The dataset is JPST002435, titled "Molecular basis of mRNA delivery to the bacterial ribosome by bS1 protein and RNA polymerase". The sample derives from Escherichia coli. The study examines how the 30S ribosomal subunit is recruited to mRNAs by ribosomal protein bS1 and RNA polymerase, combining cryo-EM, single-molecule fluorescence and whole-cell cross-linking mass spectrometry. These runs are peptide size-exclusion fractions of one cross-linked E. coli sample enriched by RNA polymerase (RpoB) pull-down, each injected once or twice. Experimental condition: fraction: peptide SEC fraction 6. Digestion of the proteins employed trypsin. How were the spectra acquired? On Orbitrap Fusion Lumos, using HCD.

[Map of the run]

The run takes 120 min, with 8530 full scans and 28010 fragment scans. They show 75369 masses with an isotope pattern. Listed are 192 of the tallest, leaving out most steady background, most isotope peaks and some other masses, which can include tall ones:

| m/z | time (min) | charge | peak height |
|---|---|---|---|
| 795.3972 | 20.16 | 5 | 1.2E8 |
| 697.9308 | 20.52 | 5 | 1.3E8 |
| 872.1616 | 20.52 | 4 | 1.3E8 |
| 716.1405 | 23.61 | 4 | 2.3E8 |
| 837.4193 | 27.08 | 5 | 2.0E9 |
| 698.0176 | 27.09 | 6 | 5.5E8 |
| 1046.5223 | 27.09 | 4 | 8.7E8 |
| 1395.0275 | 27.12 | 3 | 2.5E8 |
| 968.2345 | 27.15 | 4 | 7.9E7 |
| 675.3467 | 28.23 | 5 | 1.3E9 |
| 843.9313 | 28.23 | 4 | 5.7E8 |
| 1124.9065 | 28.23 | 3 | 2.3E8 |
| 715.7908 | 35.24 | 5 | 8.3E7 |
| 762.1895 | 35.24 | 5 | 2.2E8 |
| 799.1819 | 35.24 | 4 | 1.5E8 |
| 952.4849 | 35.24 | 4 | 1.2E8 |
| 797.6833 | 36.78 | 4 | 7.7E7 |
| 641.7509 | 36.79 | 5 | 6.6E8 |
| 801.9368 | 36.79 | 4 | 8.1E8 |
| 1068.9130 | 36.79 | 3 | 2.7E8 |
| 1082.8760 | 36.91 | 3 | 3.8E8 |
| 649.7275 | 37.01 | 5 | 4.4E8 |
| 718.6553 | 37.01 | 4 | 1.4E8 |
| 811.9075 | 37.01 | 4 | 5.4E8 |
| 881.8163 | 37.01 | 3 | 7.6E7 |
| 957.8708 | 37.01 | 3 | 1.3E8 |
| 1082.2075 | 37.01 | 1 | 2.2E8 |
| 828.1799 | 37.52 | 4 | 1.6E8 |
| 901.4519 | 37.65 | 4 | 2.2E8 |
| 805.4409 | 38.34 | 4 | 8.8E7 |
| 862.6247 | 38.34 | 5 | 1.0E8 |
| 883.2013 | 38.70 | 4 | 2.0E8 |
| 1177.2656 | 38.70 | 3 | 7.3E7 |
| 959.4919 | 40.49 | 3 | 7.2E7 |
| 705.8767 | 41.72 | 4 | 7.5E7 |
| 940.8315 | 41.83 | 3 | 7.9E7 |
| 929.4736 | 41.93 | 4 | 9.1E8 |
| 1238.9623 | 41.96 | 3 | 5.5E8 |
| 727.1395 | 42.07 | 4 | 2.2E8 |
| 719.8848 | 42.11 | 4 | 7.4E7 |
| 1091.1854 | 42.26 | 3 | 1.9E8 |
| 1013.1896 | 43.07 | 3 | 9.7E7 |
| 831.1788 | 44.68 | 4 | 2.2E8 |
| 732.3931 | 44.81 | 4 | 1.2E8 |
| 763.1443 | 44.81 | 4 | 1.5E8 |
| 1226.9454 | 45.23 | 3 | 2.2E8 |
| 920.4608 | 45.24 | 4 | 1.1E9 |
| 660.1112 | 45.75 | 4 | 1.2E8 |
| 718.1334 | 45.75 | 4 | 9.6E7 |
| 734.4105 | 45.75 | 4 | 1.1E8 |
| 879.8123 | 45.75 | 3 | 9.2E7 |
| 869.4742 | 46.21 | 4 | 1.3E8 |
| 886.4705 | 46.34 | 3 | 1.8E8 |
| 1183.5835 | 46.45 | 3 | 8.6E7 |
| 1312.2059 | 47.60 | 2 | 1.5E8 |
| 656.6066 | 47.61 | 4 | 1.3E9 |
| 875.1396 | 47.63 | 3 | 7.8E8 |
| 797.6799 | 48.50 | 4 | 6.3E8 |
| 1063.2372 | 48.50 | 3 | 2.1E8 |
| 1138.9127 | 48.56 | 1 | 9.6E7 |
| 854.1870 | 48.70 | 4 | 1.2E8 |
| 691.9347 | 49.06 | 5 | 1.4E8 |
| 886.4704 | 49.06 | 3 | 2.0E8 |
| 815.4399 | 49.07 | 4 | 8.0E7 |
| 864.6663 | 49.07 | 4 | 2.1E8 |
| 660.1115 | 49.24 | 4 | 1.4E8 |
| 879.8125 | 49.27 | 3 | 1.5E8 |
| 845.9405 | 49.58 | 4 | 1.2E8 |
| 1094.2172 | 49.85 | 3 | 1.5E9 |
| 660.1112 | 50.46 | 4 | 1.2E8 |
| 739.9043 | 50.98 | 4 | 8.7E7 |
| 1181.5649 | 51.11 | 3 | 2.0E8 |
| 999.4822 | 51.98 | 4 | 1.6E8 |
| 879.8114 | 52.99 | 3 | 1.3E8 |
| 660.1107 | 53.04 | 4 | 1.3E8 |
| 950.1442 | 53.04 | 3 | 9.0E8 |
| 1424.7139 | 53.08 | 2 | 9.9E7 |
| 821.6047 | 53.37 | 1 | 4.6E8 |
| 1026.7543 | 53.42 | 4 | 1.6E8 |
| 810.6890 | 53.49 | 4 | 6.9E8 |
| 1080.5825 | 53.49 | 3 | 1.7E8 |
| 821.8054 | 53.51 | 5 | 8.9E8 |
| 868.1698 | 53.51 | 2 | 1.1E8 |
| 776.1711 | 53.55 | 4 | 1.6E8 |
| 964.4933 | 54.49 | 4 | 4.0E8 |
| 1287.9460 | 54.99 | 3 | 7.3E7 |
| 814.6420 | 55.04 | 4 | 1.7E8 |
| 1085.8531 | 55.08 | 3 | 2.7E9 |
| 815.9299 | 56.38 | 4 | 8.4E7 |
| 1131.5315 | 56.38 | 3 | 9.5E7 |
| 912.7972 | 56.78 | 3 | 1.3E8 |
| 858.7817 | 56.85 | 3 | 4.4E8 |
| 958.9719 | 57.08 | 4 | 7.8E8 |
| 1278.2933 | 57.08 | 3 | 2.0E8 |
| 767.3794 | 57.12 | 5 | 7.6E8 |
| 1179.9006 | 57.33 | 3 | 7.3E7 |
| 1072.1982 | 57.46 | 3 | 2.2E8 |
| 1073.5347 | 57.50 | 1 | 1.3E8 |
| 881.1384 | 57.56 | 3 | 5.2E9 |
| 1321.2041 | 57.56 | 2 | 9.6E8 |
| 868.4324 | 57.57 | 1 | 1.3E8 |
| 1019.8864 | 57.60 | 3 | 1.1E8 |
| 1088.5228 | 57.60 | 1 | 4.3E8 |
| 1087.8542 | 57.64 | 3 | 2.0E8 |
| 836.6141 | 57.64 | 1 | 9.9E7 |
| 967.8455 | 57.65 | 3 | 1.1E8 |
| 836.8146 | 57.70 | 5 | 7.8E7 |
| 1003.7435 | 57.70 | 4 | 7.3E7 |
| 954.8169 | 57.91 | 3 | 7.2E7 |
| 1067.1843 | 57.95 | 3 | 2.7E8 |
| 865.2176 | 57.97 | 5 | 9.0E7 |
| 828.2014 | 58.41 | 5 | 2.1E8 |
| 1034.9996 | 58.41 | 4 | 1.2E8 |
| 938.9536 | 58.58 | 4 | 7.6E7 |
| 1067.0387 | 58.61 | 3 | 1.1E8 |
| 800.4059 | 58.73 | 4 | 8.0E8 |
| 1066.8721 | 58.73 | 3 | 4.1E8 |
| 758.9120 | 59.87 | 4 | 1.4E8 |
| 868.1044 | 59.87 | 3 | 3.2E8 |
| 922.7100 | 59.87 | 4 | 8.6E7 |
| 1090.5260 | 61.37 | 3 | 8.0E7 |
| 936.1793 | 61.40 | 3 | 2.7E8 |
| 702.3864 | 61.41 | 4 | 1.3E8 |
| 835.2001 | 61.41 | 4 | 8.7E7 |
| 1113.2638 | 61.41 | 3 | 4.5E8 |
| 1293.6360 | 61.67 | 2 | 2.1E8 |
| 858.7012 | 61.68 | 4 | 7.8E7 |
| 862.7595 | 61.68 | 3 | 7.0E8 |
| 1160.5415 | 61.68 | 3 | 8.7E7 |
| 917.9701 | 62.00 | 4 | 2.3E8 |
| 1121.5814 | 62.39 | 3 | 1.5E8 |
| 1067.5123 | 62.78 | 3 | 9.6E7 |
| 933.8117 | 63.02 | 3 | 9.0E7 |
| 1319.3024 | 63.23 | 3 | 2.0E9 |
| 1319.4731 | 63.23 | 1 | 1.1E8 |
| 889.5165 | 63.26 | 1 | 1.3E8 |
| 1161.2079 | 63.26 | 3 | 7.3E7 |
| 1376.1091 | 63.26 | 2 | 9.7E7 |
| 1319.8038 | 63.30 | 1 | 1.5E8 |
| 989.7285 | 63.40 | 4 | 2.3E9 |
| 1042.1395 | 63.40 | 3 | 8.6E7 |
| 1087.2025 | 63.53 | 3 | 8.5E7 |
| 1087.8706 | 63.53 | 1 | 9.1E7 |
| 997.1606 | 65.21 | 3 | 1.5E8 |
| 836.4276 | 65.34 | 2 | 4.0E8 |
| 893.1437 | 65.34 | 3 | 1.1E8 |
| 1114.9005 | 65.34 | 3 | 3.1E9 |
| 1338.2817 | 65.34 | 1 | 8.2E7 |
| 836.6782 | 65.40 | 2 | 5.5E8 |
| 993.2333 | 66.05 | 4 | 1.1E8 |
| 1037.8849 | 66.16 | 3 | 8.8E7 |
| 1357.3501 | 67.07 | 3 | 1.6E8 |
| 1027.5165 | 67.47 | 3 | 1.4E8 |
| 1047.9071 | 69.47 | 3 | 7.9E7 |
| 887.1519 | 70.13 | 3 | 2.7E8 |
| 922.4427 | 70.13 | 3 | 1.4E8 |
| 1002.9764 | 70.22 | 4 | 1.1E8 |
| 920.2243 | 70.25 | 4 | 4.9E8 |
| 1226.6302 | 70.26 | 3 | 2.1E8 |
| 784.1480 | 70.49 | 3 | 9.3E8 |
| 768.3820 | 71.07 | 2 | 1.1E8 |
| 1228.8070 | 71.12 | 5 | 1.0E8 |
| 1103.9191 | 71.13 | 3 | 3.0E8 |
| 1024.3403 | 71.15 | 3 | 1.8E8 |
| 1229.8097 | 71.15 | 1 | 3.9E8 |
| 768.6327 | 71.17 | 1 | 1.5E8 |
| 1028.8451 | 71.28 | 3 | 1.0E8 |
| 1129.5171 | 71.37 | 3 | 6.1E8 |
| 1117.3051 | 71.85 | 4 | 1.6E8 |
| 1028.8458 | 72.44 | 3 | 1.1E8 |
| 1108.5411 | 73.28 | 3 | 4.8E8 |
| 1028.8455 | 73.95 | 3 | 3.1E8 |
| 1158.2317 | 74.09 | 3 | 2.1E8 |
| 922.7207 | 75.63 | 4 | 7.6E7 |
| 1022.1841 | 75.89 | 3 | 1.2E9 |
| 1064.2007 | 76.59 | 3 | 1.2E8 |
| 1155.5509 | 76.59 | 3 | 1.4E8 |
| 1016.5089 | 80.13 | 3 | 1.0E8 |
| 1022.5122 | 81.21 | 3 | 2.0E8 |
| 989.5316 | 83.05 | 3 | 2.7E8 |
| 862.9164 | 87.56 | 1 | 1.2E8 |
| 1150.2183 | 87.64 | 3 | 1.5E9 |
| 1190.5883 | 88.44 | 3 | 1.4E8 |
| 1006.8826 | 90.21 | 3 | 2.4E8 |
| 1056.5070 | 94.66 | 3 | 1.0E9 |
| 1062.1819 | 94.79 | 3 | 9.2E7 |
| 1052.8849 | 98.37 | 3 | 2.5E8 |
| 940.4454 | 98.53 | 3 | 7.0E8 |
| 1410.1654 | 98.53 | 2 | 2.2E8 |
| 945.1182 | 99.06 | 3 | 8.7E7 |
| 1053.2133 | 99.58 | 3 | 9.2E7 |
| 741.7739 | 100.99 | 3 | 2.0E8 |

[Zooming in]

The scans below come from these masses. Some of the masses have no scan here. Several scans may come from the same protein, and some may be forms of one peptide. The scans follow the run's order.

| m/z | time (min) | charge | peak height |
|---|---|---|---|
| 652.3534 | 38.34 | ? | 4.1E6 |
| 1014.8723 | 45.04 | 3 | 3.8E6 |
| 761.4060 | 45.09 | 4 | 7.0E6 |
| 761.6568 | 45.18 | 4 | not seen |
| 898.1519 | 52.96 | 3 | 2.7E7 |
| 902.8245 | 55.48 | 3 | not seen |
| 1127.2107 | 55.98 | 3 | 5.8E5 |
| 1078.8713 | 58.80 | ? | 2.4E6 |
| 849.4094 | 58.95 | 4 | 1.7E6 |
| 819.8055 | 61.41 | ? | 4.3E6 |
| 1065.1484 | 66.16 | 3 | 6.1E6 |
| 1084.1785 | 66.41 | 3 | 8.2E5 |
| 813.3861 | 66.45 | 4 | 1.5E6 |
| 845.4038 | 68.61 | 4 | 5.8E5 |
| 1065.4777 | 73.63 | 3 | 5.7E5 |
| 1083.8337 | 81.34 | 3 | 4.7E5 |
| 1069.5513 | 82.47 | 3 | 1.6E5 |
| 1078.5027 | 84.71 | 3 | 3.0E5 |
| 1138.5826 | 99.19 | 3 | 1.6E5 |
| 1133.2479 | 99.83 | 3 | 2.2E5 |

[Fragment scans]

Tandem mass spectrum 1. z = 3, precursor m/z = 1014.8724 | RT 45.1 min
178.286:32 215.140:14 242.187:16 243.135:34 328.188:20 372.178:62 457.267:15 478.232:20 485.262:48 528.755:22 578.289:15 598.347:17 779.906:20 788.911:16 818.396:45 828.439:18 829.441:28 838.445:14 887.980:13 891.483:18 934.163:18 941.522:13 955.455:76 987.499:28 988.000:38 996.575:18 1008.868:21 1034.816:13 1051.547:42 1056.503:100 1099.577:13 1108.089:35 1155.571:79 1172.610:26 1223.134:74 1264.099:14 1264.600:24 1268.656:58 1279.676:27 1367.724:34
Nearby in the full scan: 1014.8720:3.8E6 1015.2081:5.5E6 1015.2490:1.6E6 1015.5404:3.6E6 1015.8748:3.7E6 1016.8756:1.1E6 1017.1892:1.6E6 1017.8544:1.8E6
Leading candidate: IEELITELKQDYTVVIVTHNMQQAAR
P(correct): 99%
Source protein: Phosphate import ATP-binding protein PstB (pstB, P0AAH2)
Fragment matches:
215.140  a2
242.187  internal LK
243.135  b2
372.178  b3
457.267  a4
478.232  y8++
485.262  b4
528.755  y9++
578.289  y10++
598.347  b5
779.906  b13-H2O++
788.911  b13++
818.396  y7
828.439  b7
829.441  b14-H2O++
838.445  b14++
887.980  b15++
934.163  y24+++
941.522  b8
955.455  y8
987.499  y17++
988.000  y17++ isotope
1008.868  parent-H2O+++
1051.547  y18++
1056.503  y9
1099.577  y19-NH3++
1108.089  y19++
1155.571  y10
1172.610  y20++
1223.134  y21++
1268.656  y11
1279.676  y22++
1367.724  y12

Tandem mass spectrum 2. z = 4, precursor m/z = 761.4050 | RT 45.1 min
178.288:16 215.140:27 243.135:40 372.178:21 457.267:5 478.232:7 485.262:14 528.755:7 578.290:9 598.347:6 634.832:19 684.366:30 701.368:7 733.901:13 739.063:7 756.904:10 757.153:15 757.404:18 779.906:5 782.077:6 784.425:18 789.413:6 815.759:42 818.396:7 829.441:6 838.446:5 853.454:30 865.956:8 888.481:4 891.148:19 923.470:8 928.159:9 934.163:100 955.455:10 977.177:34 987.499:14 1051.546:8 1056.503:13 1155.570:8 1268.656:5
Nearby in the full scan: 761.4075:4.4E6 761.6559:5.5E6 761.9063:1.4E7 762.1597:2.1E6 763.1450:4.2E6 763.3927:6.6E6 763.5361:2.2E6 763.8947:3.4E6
The same neutral mass as scan 1, at another charge and at about the same time. Shared peaks include that scan's y9, y9++, y10, y10++, y11, y17++, y18++ and y24+++.
Leading candidate: IEELITELKQDYTVVIVTHNMQQAAR
P(correct): 99%
Source protein: Phosphate import ATP-binding protein PstB (pstB, P0AAH2)
Fragment matches:
215.140  a2
243.135  b2
372.178  b3
457.267  a4
478.232  y8++
485.262  b4
528.755  y9++
578.290  y10++
598.347  b5
634.832  y11++
684.366  y12++
701.368  y18+++
733.901  y13++
739.063  y19+++
756.904  parent-H2O++++
757.153  parent-NH3++++
757.404  parent-NH3++++ isotope
779.906  b13-H2O++
782.077  y20+++
784.425  y14++
815.759  y21+++
818.396  y7
829.441  b14-H2O++
838.446  b14++
853.454  y22+++
865.956  y15++
891.148  y23+++
923.470  y16++
934.163  y24+++
955.455  y8
977.177  y25+++
987.499  y17++
1051.546  y18++
1056.503  y9
1155.570  y10
1268.656  y11

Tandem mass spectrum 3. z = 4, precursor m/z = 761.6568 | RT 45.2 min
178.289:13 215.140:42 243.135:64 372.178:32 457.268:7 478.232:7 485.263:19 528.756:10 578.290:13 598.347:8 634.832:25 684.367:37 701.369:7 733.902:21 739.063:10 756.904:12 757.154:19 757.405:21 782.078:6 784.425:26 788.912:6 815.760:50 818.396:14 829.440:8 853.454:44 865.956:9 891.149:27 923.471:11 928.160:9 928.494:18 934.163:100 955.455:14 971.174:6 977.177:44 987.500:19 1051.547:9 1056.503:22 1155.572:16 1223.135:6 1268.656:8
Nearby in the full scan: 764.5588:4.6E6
Leading candidate: IEELITELKQDYTVVIVTHNMQQAAR as its M+1 isotope
P(correct): 99%
Source protein: Phosphate import ATP-binding protein PstB (pstB, P0AAH2)
Fragment matches:
215.140  a2
243.135  b2
372.178  b3
457.268  a4
478.232  y8++
485.263  b4
528.756  y9++
578.290  y10++
598.347  b5
634.832  y11++
684.367  y12++
701.369  y18+++
733.902  y13++
739.063  y19+++
756.904  parent-H2O++++
757.154  parent-NH3++++
757.405  parent-NH3++++ isotope
782.078  y20+++
784.425  y14++
788.912  b13++
815.760  y21+++
818.396  y7
829.440  b14-H2O++
853.454  y22+++
865.956  y15++
891.149  y23+++
923.471  y16++
934.163  y24+++
955.455  y8
977.177  y25+++
987.500  y17++
1051.547  y18++
1056.503  y9
1155.572  y10
1223.135  y21++
1268.656  y11

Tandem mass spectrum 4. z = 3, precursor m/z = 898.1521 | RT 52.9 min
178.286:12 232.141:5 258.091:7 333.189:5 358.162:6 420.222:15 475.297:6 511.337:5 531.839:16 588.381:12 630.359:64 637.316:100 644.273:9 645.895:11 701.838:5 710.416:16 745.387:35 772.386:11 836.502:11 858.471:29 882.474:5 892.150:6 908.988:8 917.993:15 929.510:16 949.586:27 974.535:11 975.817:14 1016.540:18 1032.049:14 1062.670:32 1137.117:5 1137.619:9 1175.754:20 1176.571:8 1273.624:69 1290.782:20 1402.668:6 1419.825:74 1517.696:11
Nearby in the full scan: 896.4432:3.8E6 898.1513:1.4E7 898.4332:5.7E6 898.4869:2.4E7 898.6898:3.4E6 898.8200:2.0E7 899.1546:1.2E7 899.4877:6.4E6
Leading candidate: GIAIRPEVLLLDEPC(cam)SALDPISTGR
P(correct): 99%
Source protein: Phosphate import ATP-binding protein PstB (pstB, P0AAH2)
Fragment matches:
232.141  y2
258.091  internal PC(cam)
333.189  y3
358.162  internal LDE
420.222  y4
475.297  b9++
511.337  b5
531.839  b10++
588.381  b11++
630.359  y6
637.316  y12++
644.273  internal PC(cam)SALD
645.895  b12++
701.838  y13++
710.416  b13++
745.387  y7
836.502  b8
858.471  y8
882.474  b16++
892.150  parent-H2O+++
908.988  b17-H2O++
917.993  b17++
929.510  y9
949.586  b9
974.535  b18++
1016.540  y10
1032.049  b19++
1062.670  b10
1137.117  b21++
1137.619  b21++ isotope
1175.754  b11
1176.571  y11
1273.624  y12
1290.782  b12
1402.668  y13
1419.825  b13
1517.696  y14

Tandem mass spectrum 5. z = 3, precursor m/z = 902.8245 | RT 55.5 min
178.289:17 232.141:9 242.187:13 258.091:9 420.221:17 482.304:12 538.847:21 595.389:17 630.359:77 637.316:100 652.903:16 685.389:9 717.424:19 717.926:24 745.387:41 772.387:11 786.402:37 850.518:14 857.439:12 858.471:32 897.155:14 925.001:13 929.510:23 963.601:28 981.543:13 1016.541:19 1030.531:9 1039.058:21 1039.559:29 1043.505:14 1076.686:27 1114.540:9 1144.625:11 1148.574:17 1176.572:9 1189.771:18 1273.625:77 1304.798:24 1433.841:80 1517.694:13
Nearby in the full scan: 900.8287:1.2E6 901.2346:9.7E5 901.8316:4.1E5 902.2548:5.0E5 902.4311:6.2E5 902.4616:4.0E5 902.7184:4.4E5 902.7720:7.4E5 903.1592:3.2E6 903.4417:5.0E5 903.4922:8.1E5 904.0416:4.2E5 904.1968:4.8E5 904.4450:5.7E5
Against scan 4, the neutral mass is about 14.02 Da heavier. The peaks in common include scan 4's y7, y8, y9, y10, y11, y12, y12++ and y14. Moved by the same mass, divided by the ion's charge: scan 4's b8 to 850.518, b9 to 963.601, b9++ to 482.304, b10 to 1076.686, b10++ to 538.847.
Leading candidate: GIAIRPE(me)VLLLDEPC(cam)SALDPISTGR
P(correct): 55%
Other contenders: GIAIR(me)PEVLLLDEPC(cam)SALDPISTGR (30%)
Same sequence; the site is what is uncertain.
Source protein: Phosphate import ATP-binding protein PstB (pstB, P0AAH2)
Fragment matches (best match):
232.141  y2
258.091  internal PC(cam)
420.221  y4
482.304  b9++
538.847  b10++
595.389  b11++
630.359  y6
637.316  y12++
652.903  b12++
717.424  b13++
717.926  b13++ isotope
745.387  y7
850.518  b8
858.471  y8
897.155  parent-NH3+++
925.001  b17++
929.510  y9
963.601  b9
981.543  b18++
1016.541  y10
1039.058  b19++
1039.559  b19++ isotope
1076.686  b10
1176.572  y11
1189.771  b11
1273.625  y12
1304.798  b12
1433.841  b13
1517.694  y14

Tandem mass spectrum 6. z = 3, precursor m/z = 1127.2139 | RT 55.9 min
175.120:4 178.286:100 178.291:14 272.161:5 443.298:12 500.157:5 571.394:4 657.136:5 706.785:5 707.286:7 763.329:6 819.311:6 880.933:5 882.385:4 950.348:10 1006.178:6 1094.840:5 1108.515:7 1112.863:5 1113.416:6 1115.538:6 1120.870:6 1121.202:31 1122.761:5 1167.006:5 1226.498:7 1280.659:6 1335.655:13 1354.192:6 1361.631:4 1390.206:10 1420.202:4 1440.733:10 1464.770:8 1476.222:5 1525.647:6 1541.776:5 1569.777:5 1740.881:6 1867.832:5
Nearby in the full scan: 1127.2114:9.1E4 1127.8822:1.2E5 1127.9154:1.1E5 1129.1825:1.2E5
Leading candidate: C(cam)SDHTAFMYLGELIEFSNTDDLFTKPAKK as its M+1 isotope
P(correct): 90%
Source protein: Phosphate import ATP-binding protein PstB (pstB, P0AAH2)
Fragment matches:
443.298  y4
500.157  b4
571.394  y5
706.785  b12++
707.286  b12++ isotope
763.329  b13++
819.311  b7
950.348  b8
1006.178  y26+++
1113.416  b9
1120.870  parent-H2O+++
1121.202  parent-NH3+++
1226.498  b10
1280.659  y22++
1354.192  y23++
1464.770  y13
1525.647  b13
1740.881  y15

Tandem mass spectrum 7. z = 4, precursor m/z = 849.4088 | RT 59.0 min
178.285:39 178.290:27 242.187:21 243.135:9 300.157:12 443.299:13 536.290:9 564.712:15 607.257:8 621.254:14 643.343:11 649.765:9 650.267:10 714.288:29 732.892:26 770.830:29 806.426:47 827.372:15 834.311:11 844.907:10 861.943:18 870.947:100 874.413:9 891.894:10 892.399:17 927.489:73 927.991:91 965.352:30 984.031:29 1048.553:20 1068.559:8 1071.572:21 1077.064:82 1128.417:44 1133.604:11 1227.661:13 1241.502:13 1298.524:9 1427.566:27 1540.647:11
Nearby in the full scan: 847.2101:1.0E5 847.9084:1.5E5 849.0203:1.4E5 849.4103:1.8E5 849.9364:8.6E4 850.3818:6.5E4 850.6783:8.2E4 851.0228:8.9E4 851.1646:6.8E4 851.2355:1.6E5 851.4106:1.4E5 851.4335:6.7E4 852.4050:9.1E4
Leading candidate: C(cam)SDHTAFM(ox)YLGELIEFSNTDDLFTKPAKK
P(correct): 90%
Source protein: Phosphate import ATP-binding protein PstB (pstB, P0AAH2)
Fragment matches:
243.135  internal EL
300.157  internal LGE
443.299  y4
650.267  b11++
732.892  y13++
806.426  y14++
844.907  parent-H2O++++
861.943  y15-H2O++
870.947  y15++
892.399  b15++
927.489  y16++
927.991  y16++ isotope
984.031  y17++
1048.553  y18++
1068.559  y19-NH3++
1077.064  y19++
1133.604  y20++

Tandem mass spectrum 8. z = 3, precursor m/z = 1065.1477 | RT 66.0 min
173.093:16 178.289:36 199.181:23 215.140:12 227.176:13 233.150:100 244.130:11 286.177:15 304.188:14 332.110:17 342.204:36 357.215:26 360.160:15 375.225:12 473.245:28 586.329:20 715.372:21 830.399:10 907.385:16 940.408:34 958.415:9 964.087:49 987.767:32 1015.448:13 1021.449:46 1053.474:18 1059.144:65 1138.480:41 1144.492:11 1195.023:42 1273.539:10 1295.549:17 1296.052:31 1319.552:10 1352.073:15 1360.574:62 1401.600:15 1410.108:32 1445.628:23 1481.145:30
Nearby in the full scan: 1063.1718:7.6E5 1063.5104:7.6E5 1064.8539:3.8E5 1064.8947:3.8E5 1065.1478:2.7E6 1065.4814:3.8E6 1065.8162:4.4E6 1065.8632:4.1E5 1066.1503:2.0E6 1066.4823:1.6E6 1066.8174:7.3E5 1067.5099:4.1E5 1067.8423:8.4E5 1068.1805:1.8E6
Leading candidate: LIDMLEDC(cam)DDVQEVYHNGEISDEVAATL
P(correct): 99%
Source protein: Probable transcriptional regulatory protein YebC (yebC, P67176)
Fragment matches:
173.093  internal AT
199.181  a2
215.140  y2-H2O
227.176  b2
233.150  y2
244.130  internal AAT
286.177  y3-H2O
304.188  y3
332.110  internal SDE
342.204  b3
357.215  y4-H2O
360.160  internal IDM
375.225  y4
473.245  b4
586.329  b5
715.372  b6
830.399  b7
1059.144  parent-H2O+++
1138.480  b19++
1195.023  b20++
1295.549  y23-H2O++
1296.052  b22++
1319.552  b11
1352.073  b23-NH3++
1360.574  b23++
1401.600  b24-NH3++
1410.108  b24++
1445.628  b25++
1481.145  b26++

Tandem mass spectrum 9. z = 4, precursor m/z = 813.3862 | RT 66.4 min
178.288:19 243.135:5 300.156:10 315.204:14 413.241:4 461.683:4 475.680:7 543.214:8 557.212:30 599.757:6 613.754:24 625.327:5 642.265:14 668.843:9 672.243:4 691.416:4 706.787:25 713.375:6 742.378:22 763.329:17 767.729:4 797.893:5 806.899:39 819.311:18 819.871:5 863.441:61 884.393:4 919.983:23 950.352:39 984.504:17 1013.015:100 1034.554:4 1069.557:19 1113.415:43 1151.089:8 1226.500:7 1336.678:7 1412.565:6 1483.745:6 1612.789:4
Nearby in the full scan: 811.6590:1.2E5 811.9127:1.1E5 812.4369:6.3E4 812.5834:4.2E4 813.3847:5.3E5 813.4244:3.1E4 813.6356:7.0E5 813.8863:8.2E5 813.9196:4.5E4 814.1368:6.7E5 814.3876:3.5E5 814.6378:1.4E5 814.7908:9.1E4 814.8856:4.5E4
Leading candidate: C(cam)SDHTAFMYLGELIEFSNTDDLFTKPAK
P(correct): 99%
Source protein: Phosphate import ATP-binding protein PstB (pstB, P0AAH2)
Fragment matches:
243.135  internal EL
300.156  internal LGE
315.204  y3
413.241  internal LGEL
475.680  b8++
557.212  b9++
613.754  b10++
625.327  y11++
642.265  b11++
668.843  y12++
672.243  b6
691.416  y6
706.787  b12++
713.375  y19+++
742.378  y13++
763.329  b13++
767.729  y20+++
797.893  y14-H2O++
806.899  y14++
819.311  b7
819.871  b14++
863.441  y15++
884.393  b15++
919.983  y16++
950.352  b8
984.504  y17++
1013.015  y18++
1034.554  y9
1069.557  y19++
1113.415  b9
1151.089  y20++
1226.500  b10
1336.678  y12
1412.565  b12
1483.745  y13
1612.789  y14

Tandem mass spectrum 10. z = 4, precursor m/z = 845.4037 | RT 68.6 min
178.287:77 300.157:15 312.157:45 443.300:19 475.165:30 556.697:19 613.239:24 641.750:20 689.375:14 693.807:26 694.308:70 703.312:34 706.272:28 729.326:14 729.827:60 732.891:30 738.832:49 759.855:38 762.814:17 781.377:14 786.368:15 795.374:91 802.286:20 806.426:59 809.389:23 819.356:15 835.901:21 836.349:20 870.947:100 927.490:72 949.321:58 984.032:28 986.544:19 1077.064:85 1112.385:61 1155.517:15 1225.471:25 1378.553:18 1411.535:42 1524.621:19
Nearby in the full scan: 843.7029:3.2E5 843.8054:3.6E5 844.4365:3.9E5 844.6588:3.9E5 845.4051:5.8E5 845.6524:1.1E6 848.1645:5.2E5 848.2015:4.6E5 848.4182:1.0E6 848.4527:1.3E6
Compared with scan 7, this peptide measures about 16.02 Da lighter. Shared peaks include that scan's y4, y13++, y14++, y15++, y16++, y17++ and y19++.
Leading candidate: C(cam)SDHTAFMYLGELIEFSNTDDLFTKPAKK
P(correct): 90%
Source protein: Phosphate import ATP-binding protein PstB (pstB, P0AAH2)
Fragment matches:
300.157  internal LGE
443.300  y4
689.375  y12++
732.891  y13++
806.426  y14++
870.947  y15++
927.490  y16++
984.032  y17++
1077.064  y19++

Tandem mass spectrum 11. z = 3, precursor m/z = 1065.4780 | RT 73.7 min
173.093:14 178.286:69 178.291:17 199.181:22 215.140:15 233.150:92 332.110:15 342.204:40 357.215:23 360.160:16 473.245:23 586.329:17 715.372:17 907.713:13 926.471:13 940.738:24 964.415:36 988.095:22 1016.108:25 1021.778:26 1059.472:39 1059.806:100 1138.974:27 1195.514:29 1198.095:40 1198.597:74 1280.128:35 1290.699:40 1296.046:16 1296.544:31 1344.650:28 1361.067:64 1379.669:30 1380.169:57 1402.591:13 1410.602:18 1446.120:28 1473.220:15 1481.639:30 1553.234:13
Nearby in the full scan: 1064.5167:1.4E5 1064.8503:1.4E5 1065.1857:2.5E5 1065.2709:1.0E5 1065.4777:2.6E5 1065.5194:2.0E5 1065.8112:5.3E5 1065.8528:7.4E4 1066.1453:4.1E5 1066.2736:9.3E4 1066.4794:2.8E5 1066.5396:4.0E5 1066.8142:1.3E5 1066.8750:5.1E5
Relative to scan 8, the neutral mass is about 0.99 Da heavier. The peaks in common include that scan's b3, b4, b5, b6 and y2. Moved by the same mass, divided by the ion's charge: that scan's b19++ to 1138.974, b20++ to 1195.514, b22++ to 1296.544, b23++ to 1361.067, b24++ to 1410.602.
Leading candidate: LIDMLEDC(cam)DDVQEVYHN(deam)GEISDEVAATL
P(correct): 70%
Other contenders: LIDMLEDC(cam)DDVQ(deam)EVYHNGEISDEVAATL (5%)
Same sequence; the site is what is uncertain.
Source protein: Probable transcriptional regulatory protein YebC (yebC, P67176), if the peptide is right
Fragment matches (best match):
173.093  internal AT
199.181  a2
215.140  y2-H2O
233.150  y2
332.110  internal SDE
342.204  b3
357.215  y4-H2O
360.160  internal IDM
473.245  b4
586.329  b5
715.372  b6
1059.472  parent-H2O+++
1059.806  parent-NH3+++
1138.974  b19++
1195.514  b20++
1296.046  y23-H2O++
1296.544  b22++
1361.067  b23++
1410.602  b24++
1446.120  b25++
1481.639  b26++

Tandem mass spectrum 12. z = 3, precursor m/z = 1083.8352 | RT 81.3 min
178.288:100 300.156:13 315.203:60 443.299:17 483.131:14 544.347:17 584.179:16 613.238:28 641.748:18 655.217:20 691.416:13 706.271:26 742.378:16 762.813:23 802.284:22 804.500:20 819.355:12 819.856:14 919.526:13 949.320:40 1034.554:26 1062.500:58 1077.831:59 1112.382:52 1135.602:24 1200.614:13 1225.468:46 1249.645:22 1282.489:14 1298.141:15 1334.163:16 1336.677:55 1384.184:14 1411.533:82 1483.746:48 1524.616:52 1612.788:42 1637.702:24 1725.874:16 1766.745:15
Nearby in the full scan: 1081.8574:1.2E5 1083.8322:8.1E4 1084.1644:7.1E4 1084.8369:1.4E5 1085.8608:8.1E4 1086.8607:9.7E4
Against scan 9, the neutral mass is about 1.03 Da lighter. Recurring here: that scan's y3, y6, y9, y12, y13, y13++ and y14. Shifted by that mass, divided by the ion's charge: that scan's b8 to 949.320, b9 to 1112.382, b10 to 1225.468, b10++ to 613.238, b11++ to 641.748.
Leading candidate: C(pyrocam)SDHTAFM(ox)YLGELIEFSNTDDLFTKPAK
P(correct): 70%
Source protein: Phosphate import ATP-binding protein PstB (pstB, P0AAH2), if the peptide is right
Fragment matches:
300.156  internal LGE
315.203  y3
443.299  y4
483.131  b4
544.347  y5
584.179  b5
613.238  b10++
641.748  b11++
655.217  b6
691.416  y6
706.271  b12++
742.378  y13++
762.813  b13++
802.284  b7
804.500  y7
819.355  b14++
819.856  b14++ isotope
919.526  y8
949.320  b8
1034.554  y9
1062.500  parent-CH4SO+++
1077.831  parent-H2O+++
1112.382  b9
1135.602  y10
1225.468  b10
1249.645  y11
1282.489  b11
1298.141  y22++
1336.677  y12
1384.184  y24++
1411.533  b12
1483.746  y13
1524.616  b13
1612.788  y14
1637.702  b14
1725.874  y15
1766.745  b15

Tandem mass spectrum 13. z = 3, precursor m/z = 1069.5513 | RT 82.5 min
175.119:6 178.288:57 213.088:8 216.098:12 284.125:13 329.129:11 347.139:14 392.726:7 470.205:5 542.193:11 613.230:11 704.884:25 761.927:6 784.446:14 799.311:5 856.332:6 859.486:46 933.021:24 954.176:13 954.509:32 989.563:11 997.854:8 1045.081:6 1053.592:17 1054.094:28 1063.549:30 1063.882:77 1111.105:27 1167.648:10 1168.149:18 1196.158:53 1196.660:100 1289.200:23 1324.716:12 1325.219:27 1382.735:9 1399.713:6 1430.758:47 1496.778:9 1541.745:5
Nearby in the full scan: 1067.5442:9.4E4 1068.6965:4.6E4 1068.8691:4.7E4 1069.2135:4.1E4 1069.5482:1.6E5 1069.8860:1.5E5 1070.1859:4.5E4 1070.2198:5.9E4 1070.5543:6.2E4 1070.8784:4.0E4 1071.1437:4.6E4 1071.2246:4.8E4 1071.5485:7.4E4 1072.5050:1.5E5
Leading candidate: QSMPDAWGIDQLFPVLPLEGLDQVPERR
P(correct): 99%
Source protein: Biosynthetic arginine decarboxylase (speA, Q8XCX9)
Fragment matches:
175.119  y1
213.088  internal PD
216.098  b2
284.125  internal PDA
329.129  b3-H2O
347.139  b3
392.726  y6++
470.205  internal PDAW
542.193  b5-NH3
613.230  b6-NH3
704.884  y12++
784.446  y6
799.311  b7-NH3
856.332  b8-NH3
859.486  y15++
933.021  y16++
954.176  y25+++
954.509  y25+++ isotope
989.563  y17++
997.854  y26+++
1045.081  y18-NH3++
1053.592  y18++
1054.094  y18++ isotope
1063.549  parent-H2O+++
1063.882  parent-NH3+++
1111.105  y19++
1167.648  y20++
1168.149  y20++ isotope
1196.158  y21++
1196.660  y21++ isotope
1289.200  y22++
1324.716  y23++
1325.219  y23++ isotope
1430.758  y25++

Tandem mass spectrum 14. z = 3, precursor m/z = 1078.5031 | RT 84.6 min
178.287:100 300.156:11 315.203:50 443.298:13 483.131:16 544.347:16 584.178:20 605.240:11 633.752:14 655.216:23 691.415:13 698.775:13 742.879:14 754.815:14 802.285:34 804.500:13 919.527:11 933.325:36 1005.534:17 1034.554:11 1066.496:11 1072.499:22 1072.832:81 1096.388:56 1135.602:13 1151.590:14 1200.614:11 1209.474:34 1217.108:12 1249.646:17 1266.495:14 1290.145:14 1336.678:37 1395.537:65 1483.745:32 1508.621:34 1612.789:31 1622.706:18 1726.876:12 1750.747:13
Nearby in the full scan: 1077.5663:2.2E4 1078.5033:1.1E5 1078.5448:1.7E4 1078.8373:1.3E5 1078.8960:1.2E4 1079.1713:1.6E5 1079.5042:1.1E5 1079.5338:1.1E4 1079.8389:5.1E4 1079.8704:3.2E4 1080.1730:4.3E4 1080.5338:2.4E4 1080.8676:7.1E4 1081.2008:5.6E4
Against scan 9, this peptide measures about 17.03 Da lighter. Recurring here: that scan's y3, y6, y9, y12, y13 and y14. Shifted by that mass: that scan's b6 to 655.216, b7 to 802.285, b8 to 933.325, b9 to 1096.388, b10 to 1209.474.
Leading candidate: C(pyrocam)SDHTAFMYLGELIEFSNTDDLFTKPAK
P(correct): 70%
Source protein: Phosphate import ATP-binding protein PstB (pstB, P0AAH2), if the peptide is right
Fragment matches:
300.156  internal LGE
315.203  y3
443.298  y4
483.131  b4
544.347  y5
584.178  b5
605.240  b10++
633.752  b11++
655.216  b6
691.415  y6
754.815  b13++
802.285  b7
804.500  y7
919.527  y8
933.325  b8
1034.554  y9
1072.499  parent-H2O+++
1072.832  parent-NH3+++
1096.388  b9
1135.602  y10
1209.474  b10
1249.646  y11
1266.495  b11
1290.145  y22++
1336.678  y12
1395.537  b12
1483.745  y13
1508.621  b13
1612.789  y14
1750.747  b15

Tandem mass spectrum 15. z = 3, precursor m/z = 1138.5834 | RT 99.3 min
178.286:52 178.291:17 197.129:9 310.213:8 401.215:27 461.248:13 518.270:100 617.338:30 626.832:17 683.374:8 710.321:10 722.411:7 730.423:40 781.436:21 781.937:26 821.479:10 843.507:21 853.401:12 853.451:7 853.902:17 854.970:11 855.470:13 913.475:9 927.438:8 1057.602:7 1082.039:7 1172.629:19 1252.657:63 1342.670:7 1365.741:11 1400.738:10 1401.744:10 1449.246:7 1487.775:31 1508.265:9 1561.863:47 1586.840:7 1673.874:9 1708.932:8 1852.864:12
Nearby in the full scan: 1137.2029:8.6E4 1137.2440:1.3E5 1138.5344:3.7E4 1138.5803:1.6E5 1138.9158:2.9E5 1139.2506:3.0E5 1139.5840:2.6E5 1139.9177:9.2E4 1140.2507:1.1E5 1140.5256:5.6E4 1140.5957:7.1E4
Leading candidate: SLFQSM(ox)PDAWGIDQLFPVLPLEGLDQVPER
P(correct): 60%
Source protein: Biosynthetic arginine decarboxylase (speA, Q8XCX9), if the peptide is right
Fragment matches:
310.213  internal PVL
401.215  y3
626.832  y11++
683.374  y12++
710.321  b6
781.436  y14++
781.937  y14++ isotope
854.970  y15++
855.470  y15++ isotope
913.475  y8
1252.657  y11
1365.741  y12
1561.863  y14
1708.932  y15
1852.864  b16

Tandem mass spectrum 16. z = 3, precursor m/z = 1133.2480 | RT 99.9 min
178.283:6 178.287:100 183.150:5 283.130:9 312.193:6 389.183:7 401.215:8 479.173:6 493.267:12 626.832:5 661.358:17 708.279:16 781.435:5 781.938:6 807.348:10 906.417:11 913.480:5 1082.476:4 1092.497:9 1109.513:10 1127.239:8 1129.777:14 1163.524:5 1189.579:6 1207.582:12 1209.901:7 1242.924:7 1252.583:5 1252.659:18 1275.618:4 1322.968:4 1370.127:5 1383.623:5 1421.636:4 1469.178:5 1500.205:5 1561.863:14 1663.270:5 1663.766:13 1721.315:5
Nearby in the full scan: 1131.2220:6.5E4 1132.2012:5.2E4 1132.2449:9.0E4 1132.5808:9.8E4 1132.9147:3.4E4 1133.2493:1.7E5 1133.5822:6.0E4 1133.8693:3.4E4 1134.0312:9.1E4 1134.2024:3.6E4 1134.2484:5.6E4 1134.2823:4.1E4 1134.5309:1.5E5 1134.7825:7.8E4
Leading candidate: SLFQSMPDAWGIDQLFPVLPLEGLDQVPER
P(correct): 60%
Source protein: Biosynthetic arginine decarboxylase (speA, Q8XCX9), if the peptide is right
Fragment matches:
401.215  y3
626.832  y11++
781.435  y14++
781.938  y14++ isotope
913.480  y8
1127.239  parent-H2O+++
1163.524  b10
1252.659  y11
1561.863  y14

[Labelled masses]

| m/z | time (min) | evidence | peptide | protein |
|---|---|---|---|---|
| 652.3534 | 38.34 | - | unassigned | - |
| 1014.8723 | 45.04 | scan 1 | IEELITELKQDYTVVIVTHNMQQAAR | pstB |
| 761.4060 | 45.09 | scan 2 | IEELITELKQDYTVVIVTHNMQQAAR | pstB |
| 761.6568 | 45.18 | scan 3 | IEELITELKQDYTVVIVTHNMQQAAR as its M+1 isotope | pstB |
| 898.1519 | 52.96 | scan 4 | GIAIRPEVLLLDEPC(cam)SALDPISTGR | pstB |
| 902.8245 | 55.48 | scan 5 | GIAIRPE(me)VLLLDEPC(cam)SALDPISTGR (site uncertain) | pstB |
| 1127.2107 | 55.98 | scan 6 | C(cam)SDHTAFMYLGELIEFSNTDDLFTKPAKK as its M+1 isotope | pstB |
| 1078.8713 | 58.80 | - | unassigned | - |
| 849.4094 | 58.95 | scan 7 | C(cam)SDHTAFM(ox)YLGELIEFSNTDDLFTKPAKK | pstB |
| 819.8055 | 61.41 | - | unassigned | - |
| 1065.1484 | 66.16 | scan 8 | LIDMLEDC(cam)DDVQEVYHNGEISDEVAATL | yebC |
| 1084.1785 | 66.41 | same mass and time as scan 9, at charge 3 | C(cam)SDHTAFMYLGELIEFSNTDDLFTKPAK | pstB |
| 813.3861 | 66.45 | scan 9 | C(cam)SDHTAFMYLGELIEFSNTDDLFTKPAK | pstB |
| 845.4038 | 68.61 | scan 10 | C(cam)SDHTAFMYLGELIEFSNTDDLFTKPAKK | pstB |
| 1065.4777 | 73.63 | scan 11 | LIDMLEDC(cam)DDVQEVYHN(deam)GEISDEVAATL (uncertain) | yebC, if the peptide is right |
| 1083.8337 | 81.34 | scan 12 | C(pyrocam)SDHTAFM(ox)YLGELIEFSNTDDLFTKPAK (uncertain) | pstB, if the peptide is right |
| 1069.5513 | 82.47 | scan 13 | QSMPDAWGIDQLFPVLPLEGLDQVPERR | speA |
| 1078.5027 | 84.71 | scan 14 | C(pyrocam)SDHTAFMYLGELIEFSNTDDLFTKPAK (uncertain) | pstB, if the peptide is right |
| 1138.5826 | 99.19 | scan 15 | SLFQSM(ox)PDAWGIDQLFPVLPLEGLDQVPER (uncertain) | speA, if the peptide is right |
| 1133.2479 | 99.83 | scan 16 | SLFQSMPDAWGIDQLFPVLPLEGLDQVPER (uncertain) | speA, if the peptide is right |

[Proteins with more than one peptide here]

- Scans 1, 2, 3, 4, 5, 6, 7, 9 and 10: 4 peptides of Phosphate import ATP-binding protein PstB (pstB, P0AAH2). These scans cover residues 167-246 of its 257 residues. Scans 12 and 14 may belong here too.